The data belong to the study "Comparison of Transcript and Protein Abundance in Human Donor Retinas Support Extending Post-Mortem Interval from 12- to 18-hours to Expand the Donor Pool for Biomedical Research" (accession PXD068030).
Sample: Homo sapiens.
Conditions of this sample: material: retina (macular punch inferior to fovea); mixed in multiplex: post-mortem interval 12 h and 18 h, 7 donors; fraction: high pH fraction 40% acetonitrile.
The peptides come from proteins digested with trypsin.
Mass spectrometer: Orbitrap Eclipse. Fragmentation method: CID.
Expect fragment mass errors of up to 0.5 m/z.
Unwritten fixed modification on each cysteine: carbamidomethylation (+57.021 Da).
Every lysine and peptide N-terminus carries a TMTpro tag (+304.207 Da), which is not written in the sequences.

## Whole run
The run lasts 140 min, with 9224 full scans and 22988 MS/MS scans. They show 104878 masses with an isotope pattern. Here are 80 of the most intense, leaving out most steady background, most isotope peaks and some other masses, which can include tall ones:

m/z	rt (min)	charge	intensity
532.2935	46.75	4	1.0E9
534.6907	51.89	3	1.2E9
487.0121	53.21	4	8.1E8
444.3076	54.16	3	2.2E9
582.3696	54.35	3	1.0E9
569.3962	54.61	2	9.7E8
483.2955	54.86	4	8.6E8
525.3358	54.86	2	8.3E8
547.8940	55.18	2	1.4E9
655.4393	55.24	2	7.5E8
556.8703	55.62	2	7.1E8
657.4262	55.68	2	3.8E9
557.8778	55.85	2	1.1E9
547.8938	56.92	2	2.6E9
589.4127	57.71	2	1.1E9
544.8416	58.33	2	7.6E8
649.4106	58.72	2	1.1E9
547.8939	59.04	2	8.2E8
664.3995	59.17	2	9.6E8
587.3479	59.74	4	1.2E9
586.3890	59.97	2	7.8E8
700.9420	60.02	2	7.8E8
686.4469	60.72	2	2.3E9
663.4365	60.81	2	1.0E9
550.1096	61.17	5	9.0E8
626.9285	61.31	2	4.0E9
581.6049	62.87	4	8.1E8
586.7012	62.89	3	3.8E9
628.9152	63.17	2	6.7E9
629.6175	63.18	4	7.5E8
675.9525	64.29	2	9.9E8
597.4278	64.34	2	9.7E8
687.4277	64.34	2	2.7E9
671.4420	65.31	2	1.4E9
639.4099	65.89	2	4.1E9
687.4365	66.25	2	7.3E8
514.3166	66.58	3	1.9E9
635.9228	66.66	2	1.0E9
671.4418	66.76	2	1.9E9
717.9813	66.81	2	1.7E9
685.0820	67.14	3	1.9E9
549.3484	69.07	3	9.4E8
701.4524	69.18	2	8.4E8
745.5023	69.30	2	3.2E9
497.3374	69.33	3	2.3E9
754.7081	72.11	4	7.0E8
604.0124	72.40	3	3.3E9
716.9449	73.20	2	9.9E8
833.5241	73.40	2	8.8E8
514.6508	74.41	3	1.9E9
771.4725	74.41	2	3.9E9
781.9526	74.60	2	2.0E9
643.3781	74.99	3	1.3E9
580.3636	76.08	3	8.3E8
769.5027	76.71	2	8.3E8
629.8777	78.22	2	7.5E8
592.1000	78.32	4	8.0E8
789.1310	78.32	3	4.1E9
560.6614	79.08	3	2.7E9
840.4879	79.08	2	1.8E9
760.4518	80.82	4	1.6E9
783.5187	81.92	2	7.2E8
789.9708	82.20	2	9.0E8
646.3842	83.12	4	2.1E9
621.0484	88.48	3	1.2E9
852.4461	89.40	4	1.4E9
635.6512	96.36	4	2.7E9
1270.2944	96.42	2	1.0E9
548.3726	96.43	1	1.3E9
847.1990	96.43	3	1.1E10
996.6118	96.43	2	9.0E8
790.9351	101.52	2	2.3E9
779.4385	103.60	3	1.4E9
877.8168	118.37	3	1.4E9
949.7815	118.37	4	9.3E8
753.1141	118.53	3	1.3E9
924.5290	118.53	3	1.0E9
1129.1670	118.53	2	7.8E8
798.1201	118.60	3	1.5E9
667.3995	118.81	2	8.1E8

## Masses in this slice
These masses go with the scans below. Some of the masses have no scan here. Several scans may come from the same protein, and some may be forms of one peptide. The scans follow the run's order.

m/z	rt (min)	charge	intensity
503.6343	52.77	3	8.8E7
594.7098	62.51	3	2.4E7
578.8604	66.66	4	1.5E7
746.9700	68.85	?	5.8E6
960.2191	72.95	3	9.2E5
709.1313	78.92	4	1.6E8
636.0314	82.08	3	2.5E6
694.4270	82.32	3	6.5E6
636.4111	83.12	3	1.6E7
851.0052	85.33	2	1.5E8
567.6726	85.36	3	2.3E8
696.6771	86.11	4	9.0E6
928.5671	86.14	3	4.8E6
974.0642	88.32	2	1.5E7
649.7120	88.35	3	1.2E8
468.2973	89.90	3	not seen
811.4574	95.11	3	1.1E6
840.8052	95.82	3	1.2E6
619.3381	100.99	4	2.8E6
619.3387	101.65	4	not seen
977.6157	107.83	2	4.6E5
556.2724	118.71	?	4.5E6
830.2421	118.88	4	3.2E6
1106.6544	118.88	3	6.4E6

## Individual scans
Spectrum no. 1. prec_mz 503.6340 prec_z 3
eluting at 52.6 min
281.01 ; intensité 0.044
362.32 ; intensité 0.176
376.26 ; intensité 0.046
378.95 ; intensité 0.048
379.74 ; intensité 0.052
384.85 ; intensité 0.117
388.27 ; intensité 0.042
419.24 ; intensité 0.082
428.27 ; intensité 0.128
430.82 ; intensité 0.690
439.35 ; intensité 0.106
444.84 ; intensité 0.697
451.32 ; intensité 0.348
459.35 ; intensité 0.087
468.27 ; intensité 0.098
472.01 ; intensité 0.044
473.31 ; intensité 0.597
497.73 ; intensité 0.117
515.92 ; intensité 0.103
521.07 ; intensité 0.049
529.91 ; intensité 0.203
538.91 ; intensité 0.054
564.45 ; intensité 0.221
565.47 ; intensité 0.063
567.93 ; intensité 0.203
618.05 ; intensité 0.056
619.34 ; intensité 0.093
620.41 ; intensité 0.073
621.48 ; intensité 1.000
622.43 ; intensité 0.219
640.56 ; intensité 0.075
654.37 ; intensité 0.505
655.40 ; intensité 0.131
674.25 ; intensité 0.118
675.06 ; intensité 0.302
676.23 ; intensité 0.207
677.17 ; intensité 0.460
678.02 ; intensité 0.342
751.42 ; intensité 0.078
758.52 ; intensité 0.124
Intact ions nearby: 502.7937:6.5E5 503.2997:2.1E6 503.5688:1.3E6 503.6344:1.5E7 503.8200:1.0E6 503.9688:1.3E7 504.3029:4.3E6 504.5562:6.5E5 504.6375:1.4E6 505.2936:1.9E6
Ion assignments: 451.32 is y1, 564.45 is y2, 621.48 is y3, 758.52 is y4, 379.74 is y4(2+), 428.27 is y5(2+), 468.27 is b1, 654.37 is b2, 751.42 is b3, 444.84 is b4(2+), 473.31 is b5(2+), 529.91 is b6(2+), 497.73 is p-H2O(3+), 565.47 is y2+i, 622.43 is y3+i, 655.40 is b2+i
Interpretation: YWPHGLK
Chance of being right: 99%

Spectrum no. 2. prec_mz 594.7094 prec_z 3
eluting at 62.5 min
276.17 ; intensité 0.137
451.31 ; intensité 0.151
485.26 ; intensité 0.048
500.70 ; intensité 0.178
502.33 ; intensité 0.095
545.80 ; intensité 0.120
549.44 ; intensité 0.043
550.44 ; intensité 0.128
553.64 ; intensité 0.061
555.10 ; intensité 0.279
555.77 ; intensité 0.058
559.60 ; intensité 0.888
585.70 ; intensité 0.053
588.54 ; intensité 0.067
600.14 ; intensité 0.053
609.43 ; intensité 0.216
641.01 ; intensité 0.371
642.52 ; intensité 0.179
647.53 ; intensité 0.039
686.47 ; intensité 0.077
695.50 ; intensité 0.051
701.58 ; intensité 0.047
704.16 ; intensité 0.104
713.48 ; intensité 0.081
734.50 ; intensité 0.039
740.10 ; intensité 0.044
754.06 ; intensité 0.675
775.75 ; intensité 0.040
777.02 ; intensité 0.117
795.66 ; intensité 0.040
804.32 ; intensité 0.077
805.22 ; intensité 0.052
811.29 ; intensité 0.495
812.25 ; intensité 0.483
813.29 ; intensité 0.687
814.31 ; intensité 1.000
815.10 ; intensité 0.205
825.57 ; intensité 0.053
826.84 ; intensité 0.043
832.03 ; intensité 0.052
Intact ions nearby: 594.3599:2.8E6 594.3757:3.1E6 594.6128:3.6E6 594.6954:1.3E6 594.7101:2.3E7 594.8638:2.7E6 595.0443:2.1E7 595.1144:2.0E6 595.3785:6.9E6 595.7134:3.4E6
Ion assignments: 276.17 is y2, 502.33 is y4, 647.53 is y8(2+), 704.16 is y9(2+), 588.54 is b3, 701.58 is b4, 641.01 is b6(2+), 754.06 is b8(2+), 485.26 is y4-NH3
Interpretation: ALVLFKPETR
Chance of being right: 99%

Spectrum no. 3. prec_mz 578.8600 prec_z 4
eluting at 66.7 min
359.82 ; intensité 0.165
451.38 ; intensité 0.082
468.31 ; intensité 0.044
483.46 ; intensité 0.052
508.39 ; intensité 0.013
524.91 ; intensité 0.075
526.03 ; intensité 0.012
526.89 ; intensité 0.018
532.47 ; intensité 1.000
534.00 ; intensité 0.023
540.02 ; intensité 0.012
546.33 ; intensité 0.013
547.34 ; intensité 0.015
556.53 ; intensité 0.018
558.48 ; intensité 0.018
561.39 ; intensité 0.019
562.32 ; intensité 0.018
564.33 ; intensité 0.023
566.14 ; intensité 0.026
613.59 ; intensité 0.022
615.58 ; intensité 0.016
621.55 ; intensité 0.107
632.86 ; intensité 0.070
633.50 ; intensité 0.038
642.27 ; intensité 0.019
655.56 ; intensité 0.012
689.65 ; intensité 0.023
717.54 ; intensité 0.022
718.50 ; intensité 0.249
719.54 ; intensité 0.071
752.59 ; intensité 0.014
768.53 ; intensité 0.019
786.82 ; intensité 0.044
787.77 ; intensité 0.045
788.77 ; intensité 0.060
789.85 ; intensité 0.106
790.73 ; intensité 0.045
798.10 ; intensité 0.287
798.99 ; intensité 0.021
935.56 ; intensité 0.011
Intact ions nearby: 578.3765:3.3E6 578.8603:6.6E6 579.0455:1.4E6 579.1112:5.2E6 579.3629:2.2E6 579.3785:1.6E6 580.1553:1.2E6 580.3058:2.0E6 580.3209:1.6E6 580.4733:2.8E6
Ion assignments: 451.38 is y1, 564.33 is y2, 621.55 is y3, 718.50 is y4, 359.82 is y4(2+), 632.86 is y6(2+), 689.65 is y7(2+), 524.91 is b6(2+), 798.10 is b8(2+), 532.47 is b8(3+), 789.85 is b8-NH3(2+), 719.54 is y4+i
Interpretation: QLEM(ox)ILNKPGLK
Chance of being right: 99%

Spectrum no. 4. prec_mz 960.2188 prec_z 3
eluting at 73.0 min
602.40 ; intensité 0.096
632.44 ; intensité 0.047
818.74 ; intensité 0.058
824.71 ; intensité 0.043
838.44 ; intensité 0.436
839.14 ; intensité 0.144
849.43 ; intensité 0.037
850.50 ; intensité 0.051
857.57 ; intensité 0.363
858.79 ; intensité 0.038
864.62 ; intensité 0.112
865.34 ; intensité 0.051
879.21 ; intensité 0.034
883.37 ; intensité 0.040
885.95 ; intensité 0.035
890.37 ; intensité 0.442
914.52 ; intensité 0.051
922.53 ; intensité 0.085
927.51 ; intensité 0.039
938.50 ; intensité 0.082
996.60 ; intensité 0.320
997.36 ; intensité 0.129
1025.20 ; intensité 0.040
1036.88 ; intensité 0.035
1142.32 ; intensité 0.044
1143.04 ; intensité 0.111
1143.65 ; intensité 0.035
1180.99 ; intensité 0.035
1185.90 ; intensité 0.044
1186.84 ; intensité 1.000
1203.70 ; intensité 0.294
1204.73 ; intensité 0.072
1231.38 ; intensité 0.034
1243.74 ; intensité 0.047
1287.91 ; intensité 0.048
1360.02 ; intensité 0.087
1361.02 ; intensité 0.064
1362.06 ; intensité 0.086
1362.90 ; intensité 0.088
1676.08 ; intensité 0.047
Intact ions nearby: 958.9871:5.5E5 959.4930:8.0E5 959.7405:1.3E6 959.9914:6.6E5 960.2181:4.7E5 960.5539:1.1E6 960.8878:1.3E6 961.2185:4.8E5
Ion assignments: 922.53 is y6, 1203.70 is y9, 602.40 is y9(2+), 818.74 is y10(2+), 1025.20 is y13(2+), 1231.38 is y17(2+), 1243.74 is b8, 1676.08 is b9, 838.44 is b9(2+), 632.44 is a3, 1204.73 is y9+i
Interpretation: LLEGLSYYKPPSPSSAEK
Chance of being right: 90%

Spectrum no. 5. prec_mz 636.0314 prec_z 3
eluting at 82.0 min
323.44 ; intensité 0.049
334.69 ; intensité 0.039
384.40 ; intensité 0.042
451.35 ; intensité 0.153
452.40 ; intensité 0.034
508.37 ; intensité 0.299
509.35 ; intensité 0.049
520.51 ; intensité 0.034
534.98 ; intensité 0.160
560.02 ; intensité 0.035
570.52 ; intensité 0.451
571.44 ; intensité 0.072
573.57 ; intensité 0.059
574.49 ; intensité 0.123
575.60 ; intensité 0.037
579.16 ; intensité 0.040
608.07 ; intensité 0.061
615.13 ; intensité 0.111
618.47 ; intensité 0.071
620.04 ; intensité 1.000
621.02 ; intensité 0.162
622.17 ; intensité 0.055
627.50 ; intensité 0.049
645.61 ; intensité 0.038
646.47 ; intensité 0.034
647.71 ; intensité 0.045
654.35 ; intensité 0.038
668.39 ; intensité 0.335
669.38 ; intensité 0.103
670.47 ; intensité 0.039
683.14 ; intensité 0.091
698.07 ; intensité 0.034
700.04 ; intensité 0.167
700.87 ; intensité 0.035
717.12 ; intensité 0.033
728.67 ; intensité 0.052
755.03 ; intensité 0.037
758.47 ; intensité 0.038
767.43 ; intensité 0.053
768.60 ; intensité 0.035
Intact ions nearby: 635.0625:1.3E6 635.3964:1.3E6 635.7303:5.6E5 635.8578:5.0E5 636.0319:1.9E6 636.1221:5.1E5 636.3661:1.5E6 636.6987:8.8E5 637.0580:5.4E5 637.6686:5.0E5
Ion assignments: 451.35 is y1, 508.37 is y2, 668.39 is y3, 767.43 is y4, 534.98 is b7(2+), 570.52 is b8(2+), 620.04 is b9(2+), 700.04 is b10(2+), 452.40 is y1+i, 509.35 is y2+i, 669.38 is y3+i
Interpretation: LVMSYVAAVCGK
Chance of being right: 90%

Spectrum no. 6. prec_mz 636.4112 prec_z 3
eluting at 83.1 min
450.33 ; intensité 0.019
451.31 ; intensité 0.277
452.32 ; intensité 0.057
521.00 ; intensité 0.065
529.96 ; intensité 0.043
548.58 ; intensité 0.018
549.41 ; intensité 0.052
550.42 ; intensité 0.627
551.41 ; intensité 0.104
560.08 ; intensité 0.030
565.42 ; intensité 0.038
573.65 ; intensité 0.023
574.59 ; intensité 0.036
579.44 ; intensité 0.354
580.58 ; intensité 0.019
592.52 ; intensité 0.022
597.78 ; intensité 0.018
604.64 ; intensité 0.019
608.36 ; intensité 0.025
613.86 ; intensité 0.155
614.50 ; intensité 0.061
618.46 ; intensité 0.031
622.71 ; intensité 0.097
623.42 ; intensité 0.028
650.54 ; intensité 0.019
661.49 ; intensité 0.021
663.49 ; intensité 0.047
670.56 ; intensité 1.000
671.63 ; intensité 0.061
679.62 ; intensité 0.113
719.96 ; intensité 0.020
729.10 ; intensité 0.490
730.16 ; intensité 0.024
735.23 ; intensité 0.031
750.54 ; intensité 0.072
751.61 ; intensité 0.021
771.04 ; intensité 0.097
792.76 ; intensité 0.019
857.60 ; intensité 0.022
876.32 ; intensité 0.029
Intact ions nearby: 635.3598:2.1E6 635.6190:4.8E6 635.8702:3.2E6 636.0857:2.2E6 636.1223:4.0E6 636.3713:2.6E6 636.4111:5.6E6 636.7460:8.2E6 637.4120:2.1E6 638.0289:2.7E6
Ion assignments: 451.31 is y1, 550.42 is y2, 663.49 is y3, 750.54 is y4, 857.60 is b5, 529.96 is b8(2+), 579.44 is b9(2+), 622.71 is b10(2+), 679.62 is b11(2+), 729.10 is b12(2+), 613.86 is b10-H2O(2+), 670.56 is b11-H2O(2+), 452.32 is y1+i, 551.41 is y2+i, 751.61 is y4+i
Interpretation: LLVNIGSGVSIVK
Chance of being right: 90%

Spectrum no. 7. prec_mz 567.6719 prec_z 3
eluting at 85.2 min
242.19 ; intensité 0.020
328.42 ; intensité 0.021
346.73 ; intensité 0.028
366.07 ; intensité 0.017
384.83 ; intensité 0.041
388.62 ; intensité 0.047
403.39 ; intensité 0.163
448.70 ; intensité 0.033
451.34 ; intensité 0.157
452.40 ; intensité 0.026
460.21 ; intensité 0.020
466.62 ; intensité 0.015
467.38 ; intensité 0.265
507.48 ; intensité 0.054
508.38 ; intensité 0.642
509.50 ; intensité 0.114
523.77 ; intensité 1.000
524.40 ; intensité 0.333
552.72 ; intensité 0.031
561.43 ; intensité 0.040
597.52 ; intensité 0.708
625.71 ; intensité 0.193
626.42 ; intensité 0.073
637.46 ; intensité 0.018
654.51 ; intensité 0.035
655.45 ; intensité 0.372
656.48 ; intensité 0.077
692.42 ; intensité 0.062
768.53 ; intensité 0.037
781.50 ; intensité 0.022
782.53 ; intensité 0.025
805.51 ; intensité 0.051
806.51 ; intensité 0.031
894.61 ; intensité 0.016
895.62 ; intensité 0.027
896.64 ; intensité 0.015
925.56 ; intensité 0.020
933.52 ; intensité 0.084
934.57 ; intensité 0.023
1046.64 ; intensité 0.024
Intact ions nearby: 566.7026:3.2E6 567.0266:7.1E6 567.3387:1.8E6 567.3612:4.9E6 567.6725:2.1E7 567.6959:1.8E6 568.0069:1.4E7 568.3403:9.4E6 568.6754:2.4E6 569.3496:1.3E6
Ion assignments: 451.34 is y1, 508.38 is y2, 655.45 is y3, 328.42 is y3(2+), 768.53 is y4, 384.83 is y4(2+), 448.70 is y5(2+), 692.42 is b3, 805.51 is b4, 403.39 is b4(2+), 933.52 is b5, 467.38 is b5(2+), 1046.64 is b6, 523.77 is b6(2+), 597.52 is b7(2+), 625.71 is b8(2+), 637.46 is y3-H2O, 452.40 is y1+i, 509.50 is y2+i, 656.48 is y3+i, 806.51 is b4+i, 934.57 is b5+i
Interpretation: NCILQLFGK
Chance of being right: 99%

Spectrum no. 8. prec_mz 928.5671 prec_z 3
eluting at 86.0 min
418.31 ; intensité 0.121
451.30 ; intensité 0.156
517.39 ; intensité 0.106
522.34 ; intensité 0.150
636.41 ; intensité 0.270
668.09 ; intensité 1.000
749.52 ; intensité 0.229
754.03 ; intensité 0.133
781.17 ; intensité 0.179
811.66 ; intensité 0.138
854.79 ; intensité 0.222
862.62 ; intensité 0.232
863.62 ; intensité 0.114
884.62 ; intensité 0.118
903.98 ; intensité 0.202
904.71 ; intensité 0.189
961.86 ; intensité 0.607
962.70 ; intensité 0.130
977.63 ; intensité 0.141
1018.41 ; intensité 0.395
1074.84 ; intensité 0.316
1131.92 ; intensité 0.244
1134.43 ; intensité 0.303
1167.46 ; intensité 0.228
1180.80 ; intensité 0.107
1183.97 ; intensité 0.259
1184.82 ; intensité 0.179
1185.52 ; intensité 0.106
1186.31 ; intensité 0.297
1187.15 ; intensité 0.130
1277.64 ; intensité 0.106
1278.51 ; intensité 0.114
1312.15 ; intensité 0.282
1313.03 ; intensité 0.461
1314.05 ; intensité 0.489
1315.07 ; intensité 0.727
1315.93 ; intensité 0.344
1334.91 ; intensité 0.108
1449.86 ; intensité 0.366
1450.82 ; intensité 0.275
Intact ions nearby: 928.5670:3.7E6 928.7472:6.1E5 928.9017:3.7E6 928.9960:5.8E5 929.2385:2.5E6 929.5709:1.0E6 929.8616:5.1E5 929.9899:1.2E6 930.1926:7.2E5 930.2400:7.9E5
Ion assignments: 451.30 is y1, 522.34 is y2, 636.41 is y3, 749.52 is y4, 862.62 is y5, 977.63 is y6, 1449.86 is y10, 1134.43 is y16(2+), 1183.97 is y17(2+), 418.31 is b1, 517.39 is b2, 1334.91 is b8, 668.09 is b8(2+), 781.17 is b10(2+), 854.79 is b11(2+), 903.98 is b12(2+), 961.86 is b13(2+), 1018.41 is b14(2+), 1074.84 is b15(2+), 1131.92 is b16(2+), 1167.46 is b17(2+), 884.62 is b7-H2O, 863.62 is y5+i, 1450.82 is y10+i
Interpretation: LVGGASLKPEFVDIINAK
Chance of being right: 99%

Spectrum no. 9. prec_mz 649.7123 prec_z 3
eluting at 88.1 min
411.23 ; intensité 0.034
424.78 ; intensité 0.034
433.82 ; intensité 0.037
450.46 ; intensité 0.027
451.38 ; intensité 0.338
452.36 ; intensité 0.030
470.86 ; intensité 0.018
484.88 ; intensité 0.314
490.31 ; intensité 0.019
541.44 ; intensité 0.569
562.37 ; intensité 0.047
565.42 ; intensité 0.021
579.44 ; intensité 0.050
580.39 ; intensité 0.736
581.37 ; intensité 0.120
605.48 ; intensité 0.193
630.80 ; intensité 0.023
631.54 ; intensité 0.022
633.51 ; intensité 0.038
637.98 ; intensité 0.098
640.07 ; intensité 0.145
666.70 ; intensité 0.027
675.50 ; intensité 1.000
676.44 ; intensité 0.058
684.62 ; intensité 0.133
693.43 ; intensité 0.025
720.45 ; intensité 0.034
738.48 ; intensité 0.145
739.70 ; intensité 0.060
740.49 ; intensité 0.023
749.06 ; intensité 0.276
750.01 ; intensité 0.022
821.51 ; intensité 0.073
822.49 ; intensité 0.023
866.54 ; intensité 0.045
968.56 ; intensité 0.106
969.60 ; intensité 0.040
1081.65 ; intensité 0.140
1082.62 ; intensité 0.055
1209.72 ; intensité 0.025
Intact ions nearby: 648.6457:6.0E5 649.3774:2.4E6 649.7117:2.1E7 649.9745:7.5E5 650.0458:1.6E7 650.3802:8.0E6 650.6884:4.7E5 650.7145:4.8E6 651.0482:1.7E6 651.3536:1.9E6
Ion assignments: 451.38 is y1, 580.39 is y2, 738.48 is y4, 866.54 is y5, 433.82 is y5(2+), 565.42 is b2, 693.43 is b3, 821.51 is b4, 968.56 is b5, 484.88 is b5(2+), 1081.65 is b6, 541.44 is b6(2+), 1209.72 is b7, 605.48 is b7(2+), 684.62 is b9(2+), 749.06 is b10(2+), 562.37 is y2-H2O, 633.51 is y3-H2O, 720.45 is y4-H2O, 424.78 is y5-H2O(2+), 640.07 is b8-H2O(2+), 675.50 is b9-H2O(2+) or b3-H2O, 452.36 is y1+i, 581.37 is y2+i, 822.49 is b4+i, 969.60 is b5+i, 1082.62 is b6+i
Interpretation: LFQQFLQSAEK
Chance of being right: 99%

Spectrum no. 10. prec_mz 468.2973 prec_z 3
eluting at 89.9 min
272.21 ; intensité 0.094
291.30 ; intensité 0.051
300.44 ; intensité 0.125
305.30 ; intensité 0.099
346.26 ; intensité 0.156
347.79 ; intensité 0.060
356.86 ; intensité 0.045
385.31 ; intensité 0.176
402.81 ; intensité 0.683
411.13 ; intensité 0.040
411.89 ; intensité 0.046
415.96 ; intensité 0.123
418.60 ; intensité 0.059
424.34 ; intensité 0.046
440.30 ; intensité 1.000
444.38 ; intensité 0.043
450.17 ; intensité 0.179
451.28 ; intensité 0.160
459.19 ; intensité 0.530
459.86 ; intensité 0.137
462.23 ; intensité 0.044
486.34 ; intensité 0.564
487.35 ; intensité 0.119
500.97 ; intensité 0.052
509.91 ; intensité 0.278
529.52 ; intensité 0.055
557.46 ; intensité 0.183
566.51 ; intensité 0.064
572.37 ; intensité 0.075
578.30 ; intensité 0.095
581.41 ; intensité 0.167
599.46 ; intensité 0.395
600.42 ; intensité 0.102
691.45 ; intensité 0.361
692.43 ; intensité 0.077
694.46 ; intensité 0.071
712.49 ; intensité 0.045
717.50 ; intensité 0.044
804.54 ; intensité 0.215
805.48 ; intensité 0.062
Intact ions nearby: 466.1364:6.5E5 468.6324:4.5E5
Ion assignments: 272.21 is y2, 385.31 is y3, 486.34 is y4, 599.46 is y5, 300.44 is y5(2+), 712.49 is y6, 356.86 is y6(2+), 578.30 is b2, 691.45 is b3, 346.26 is b3(2+), 804.54 is b4, 402.81 is b4(2+), 459.19 is b5(2+), 509.91 is b6(2+), 566.51 is b7(2+), 581.41 is y5-H2O, 291.30 is y5-H2O(2+), 694.46 is y6-H2O, 347.79 is y6-H2O(2+), 500.97 is b6-H2O(2+), 557.46 is b7-H2O(2+), 487.35 is y4+i, 600.42 is y5+i, 692.43 is b3+i, 805.48 is b4+i
Interpretation: LCLLLTLPR
Chance of being right: 99%

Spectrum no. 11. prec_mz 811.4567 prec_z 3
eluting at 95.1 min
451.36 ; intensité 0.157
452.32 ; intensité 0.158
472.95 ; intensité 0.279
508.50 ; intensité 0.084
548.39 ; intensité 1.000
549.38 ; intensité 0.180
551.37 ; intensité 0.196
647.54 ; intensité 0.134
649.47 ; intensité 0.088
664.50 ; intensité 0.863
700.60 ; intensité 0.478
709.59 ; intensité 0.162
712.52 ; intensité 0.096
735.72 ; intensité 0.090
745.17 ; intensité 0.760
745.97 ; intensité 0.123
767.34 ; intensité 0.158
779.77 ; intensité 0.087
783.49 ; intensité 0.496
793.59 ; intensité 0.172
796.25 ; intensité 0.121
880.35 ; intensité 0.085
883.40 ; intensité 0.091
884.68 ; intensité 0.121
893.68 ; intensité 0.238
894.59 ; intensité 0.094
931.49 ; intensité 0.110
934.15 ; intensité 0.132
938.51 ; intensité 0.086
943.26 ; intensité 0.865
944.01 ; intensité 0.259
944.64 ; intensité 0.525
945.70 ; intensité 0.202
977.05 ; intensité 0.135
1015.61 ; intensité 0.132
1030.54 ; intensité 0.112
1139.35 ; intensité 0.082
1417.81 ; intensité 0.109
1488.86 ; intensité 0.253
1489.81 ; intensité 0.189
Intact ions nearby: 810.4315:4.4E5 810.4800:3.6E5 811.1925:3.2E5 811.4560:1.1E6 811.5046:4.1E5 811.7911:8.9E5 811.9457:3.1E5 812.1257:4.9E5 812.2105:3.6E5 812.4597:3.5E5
Ion assignments: 451.36 is y1, 548.39 is y2, 647.54 is y3, 944.64 is y6, 472.95 is y6(2+), 1015.61 is y7, 508.50 is y7(2+), 452.32 is b1, 1417.81 is b10, 709.59 is b10(2+), 1488.86 is b11, 745.17 is b11(2+), 793.59 is b12(2+), 893.68 is b14(2+), 943.26 is b15(2+), 931.49 is b6-H2O, 700.60 is b10-H2O(2+), 884.68 is b14-H2O(2+), 934.15 is b15-H2O(2+), 549.38 is y2+i, 945.70 is y6+i, 1489.81 is b11+i
Interpretation: FMPVLGFGTYAPAEVPK
Chance of being right: 90%

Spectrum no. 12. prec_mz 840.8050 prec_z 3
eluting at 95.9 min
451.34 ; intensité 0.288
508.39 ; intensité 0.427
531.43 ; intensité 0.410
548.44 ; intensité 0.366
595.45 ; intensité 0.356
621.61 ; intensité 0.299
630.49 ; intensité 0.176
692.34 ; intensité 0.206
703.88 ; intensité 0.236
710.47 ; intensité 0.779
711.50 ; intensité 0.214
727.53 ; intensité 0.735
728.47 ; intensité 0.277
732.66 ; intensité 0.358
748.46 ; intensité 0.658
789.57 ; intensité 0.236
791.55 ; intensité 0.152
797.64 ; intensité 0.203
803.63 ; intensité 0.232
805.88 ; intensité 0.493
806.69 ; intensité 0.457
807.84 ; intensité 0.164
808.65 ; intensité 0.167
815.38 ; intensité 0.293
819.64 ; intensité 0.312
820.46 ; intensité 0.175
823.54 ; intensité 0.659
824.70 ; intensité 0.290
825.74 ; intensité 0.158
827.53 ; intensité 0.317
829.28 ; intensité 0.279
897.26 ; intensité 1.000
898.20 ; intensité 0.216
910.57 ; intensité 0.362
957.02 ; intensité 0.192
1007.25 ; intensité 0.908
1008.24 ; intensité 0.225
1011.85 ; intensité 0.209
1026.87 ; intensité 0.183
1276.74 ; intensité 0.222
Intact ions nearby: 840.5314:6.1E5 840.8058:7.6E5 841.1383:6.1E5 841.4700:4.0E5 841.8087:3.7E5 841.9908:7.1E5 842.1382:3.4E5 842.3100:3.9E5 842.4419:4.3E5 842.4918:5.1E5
Ion assignments: 451.34 is y1, 508.39 is y2, 595.45 is y3, 710.47 is y4, 823.54 is y5, 910.57 is y6, 531.43 is b2, 727.53 is b4, 630.49 is b9(2+), 732.66 is b11(2+), 805.88 is b12(2+), 1007.25 is b16(2+), 692.34 is y4-H2O, 621.61 is b9-H2O(2+), 1026.87 is b17-H2O(2+), 703.88 is b10(2+) or y10-H2O(2+), 897.26 is b14-H2O(2+) or y14(2+), 711.50 is y4+i, 728.47 is b4+i
Interpretation: LIPVPANSYFGFSIDSGK
Chance of being right: 99%

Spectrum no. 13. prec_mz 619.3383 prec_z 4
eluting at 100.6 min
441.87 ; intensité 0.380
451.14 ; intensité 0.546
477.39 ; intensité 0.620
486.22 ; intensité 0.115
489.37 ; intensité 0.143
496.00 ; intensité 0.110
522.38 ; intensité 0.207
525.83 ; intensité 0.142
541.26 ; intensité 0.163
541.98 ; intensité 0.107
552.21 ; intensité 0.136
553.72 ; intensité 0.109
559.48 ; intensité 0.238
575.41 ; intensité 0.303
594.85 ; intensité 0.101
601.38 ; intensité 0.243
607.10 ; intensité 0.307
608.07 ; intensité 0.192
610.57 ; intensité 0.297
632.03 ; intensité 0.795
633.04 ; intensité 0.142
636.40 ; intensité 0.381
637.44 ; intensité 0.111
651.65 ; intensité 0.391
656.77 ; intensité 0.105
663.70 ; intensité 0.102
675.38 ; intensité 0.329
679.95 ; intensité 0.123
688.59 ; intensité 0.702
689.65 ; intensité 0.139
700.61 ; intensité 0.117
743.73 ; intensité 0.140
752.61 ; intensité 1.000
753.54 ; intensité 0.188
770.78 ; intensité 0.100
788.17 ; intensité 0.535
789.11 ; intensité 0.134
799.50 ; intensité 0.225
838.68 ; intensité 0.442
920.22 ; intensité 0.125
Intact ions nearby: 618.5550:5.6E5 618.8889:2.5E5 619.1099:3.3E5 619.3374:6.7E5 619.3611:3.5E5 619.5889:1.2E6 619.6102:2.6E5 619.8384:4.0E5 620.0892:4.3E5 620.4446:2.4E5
Ion assignments: 575.41 is y9(2+), 632.03 is y10(2+), 688.59 is y11(2+), 752.61 is y12(2+), 788.17 is y13(2+), 525.83 is y13(3+), 838.68 is y14(2+), 559.48 is y14(3+), 920.22 is y15(2+), 700.61 is y17(3+), 489.37 is b2, 636.40 is b3, 799.50 is b4, 663.70 is b9(2+), 743.73 is b10(2+) or y12-H2O(2+), 637.44 is b3+i
Interpretation: ALFYTAQIICGLEHLHQR
Chance of being right: 99%

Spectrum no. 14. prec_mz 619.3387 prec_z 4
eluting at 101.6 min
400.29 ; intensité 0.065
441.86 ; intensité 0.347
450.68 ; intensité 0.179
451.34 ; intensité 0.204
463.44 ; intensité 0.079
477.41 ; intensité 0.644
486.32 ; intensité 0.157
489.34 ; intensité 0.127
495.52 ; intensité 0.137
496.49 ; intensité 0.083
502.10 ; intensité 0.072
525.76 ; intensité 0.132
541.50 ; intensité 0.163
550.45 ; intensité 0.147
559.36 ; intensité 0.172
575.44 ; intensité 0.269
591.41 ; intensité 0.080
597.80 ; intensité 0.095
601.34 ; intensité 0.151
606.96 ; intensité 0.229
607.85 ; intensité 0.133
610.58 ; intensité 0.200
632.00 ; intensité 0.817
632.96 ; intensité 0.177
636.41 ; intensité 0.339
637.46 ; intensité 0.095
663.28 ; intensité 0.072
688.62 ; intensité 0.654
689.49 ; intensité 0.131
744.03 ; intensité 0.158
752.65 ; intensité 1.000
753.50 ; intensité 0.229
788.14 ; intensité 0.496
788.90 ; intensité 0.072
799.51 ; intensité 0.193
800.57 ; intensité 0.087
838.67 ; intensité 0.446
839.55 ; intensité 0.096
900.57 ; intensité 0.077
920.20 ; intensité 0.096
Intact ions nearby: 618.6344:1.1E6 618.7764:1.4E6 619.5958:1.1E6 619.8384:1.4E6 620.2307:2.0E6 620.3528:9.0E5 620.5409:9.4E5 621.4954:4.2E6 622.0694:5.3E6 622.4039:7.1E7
The same precursor as scan 13. The peaks in common include that scan's y9(2+), y10(2+), y11(2+), y12(2+), y13(2+), y13(3+), y14(2+) and y15(2+).
Ion assignments: 495.52 is y8(2+), 575.44 is y9(2+), 632.00 is y10(2+), 688.62 is y11(2+), 752.65 is y12(2+), 502.10 is y12(3+), 788.14 is y13(2+), 525.76 is y13(3+), 838.67 is y14(2+), 920.20 is y15(2+), 489.34 is b2, 636.41 is b3, 799.51 is b4, 400.29 is b4(2+), 900.57 is b5, 663.28 is b9(2+), 637.46 is b3+i, 800.57 is b4+i
Interpretation: ALFYTAQIICGLEHLHQR
Chance of being right: 99%

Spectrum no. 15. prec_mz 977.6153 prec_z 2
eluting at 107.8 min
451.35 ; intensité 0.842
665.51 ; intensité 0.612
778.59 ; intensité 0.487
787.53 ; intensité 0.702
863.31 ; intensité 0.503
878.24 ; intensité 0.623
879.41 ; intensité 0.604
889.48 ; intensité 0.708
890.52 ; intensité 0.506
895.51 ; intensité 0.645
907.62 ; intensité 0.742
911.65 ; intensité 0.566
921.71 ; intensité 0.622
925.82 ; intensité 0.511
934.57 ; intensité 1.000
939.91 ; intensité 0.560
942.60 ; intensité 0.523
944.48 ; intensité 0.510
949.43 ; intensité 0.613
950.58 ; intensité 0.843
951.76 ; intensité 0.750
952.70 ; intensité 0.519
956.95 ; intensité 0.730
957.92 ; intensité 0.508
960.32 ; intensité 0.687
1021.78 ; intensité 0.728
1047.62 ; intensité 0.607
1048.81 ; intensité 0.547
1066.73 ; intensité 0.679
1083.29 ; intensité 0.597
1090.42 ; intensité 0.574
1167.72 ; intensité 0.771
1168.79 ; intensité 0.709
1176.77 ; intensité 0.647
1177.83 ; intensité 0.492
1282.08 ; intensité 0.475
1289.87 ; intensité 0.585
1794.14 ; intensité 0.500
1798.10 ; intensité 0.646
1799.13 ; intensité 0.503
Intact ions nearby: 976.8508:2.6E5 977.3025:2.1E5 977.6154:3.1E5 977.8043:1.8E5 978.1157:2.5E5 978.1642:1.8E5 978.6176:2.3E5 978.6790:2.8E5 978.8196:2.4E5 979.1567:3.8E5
Ion assignments: 451.35 is y1, 665.51 is y3, 778.59 is y4, 907.62 is y5, 1167.72 is y7, 787.53 is b4, 934.57 is b5, 1047.62 is b6, 1176.77 is b7, 1289.87 is b8, 1168.79 is y7+i, 1177.83 is b7+i
Interpretation: LQQIFIELTLK
Chance of being right: 50%
Also possible: LQQLFIELTLK (prob. 50%)

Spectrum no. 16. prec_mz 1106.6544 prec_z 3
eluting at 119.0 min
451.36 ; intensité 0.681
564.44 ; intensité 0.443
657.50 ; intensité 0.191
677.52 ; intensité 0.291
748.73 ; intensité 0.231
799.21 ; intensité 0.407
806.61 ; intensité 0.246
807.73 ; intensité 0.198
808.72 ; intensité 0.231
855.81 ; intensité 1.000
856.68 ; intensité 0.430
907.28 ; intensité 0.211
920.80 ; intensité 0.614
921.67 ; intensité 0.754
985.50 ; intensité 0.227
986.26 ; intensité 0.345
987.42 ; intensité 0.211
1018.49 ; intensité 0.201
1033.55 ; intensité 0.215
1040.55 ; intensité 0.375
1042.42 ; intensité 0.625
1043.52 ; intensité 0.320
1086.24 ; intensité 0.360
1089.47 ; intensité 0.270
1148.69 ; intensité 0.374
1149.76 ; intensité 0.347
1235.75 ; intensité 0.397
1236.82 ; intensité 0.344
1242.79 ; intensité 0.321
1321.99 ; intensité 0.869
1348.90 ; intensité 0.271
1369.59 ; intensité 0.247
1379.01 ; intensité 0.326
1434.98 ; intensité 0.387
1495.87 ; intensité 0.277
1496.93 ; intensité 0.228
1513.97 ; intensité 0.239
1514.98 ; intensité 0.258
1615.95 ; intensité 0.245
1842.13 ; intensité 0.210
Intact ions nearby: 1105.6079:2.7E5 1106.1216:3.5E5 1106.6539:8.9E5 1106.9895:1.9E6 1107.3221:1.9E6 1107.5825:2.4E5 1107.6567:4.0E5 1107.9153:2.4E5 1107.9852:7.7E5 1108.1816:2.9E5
Ion assignments: 451.36 is y1, 564.44 is y2, 677.52 is y3, 806.61 is y4, 1148.69 is y7, 1235.75 is y8, 1348.90 is y9, 1242.79 is b8, 1513.97 is b11, 985.50 is b15(2+), 1042.42 is b16(2+), 1495.87 is b11-H2O, 799.21 is b12-H2O(2+), 855.81 is b13-H2O(2+), 657.50 is b3-NH3 or b9(2+), 920.80 is y5 or b14(2+), 1236.82 is y8+i, 1514.98 is b11+i
Interpretation: IQQLVQDIASLTLLEISDLNELLK
Chance of being right: 90%

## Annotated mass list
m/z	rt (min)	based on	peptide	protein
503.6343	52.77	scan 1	YWPHGLK	OPN1MW2 (or a close relative)
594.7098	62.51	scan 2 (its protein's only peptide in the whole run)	ALVLFKPETR	NR2E3 (rests on one peptide)
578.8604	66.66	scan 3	QLEM(ox)ILNKPGLK	AKR1C1 (or a close relative)
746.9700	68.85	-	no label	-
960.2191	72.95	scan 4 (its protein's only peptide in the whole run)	LLEGLSYYKPPSPSSAEK	NUP188 (rests on one peptide)
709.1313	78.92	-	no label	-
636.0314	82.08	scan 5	LVMSYVAAVCGK	MYO1B (or a close relative)
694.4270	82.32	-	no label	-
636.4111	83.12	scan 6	LLVNIGSGVSIVK	PANK4
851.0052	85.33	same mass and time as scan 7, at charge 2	NCILQLFGK	OPN1MW2 (or a close relative)
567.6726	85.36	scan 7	NCILQLFGK	OPN1MW2 (or a close relative)
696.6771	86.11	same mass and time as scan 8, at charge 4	LVGGASLKPEFVDIINAK	TPI1
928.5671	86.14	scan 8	LVGGASLKPEFVDIINAK	TPI1
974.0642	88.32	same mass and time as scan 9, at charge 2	LFQQFLQSAEK	GRK1
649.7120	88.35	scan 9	LFQQFLQSAEK	GRK1
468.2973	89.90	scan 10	LCLLLTLPR	WDR47
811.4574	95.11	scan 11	FMPVLGFGTYAPAEVPK	AKR1C1 (or a close relative)
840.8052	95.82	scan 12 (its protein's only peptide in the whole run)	LIPVPANSYFGFSIDSGK	ITGA7 (or a close relative) (rests on one peptide)
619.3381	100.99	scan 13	ALFYTAQIICGLEHLHQR	GRK1
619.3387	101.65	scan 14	ALFYTAQIICGLEHLHQR	GRK1
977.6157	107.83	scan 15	LQQIFIELTLK (I or L uncertain)	MYO1B (or a close relative)
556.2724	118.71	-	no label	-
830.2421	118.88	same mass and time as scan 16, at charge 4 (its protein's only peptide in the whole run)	IQQLVQDIASLTLLEISDLNELLK	MRPL12 (rests on one peptide)
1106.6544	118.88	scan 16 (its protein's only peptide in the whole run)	IQQLVQDIASLTLLEISDLNELLK	MRPL12 (rests on one peptide)

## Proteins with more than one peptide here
- Scans 1 and 7: 2 peptides of Medium-wave-sensitive opsin 2 (OPN1MW2, P0DN77). These scans cover residues 194-200 and 331-339 of its 364 residues. Each could also come from a close relative.
- Scans 3 and 11: 2 peptides of Aldo-keto reductase family 1 member C1 (AKR1C1, Q04828). These scans cover residues 15-31 and 172-183 of its 323 residues. Each could also come from a close relative.
- Scans 5 and 15: 2 peptides of Unconventional myosin-Ib (MYO1B, O43795). These scans cover residues 120-131 and 411-421 of its 1136 residues. Each could also come from a close relative.
- Scans 9, 13 and 14: 2 peptides of Rhodopsin kinase GRK1 (GRK1, Q15835). These scans cover residues 71-81 and 294-311 of its 563 residues.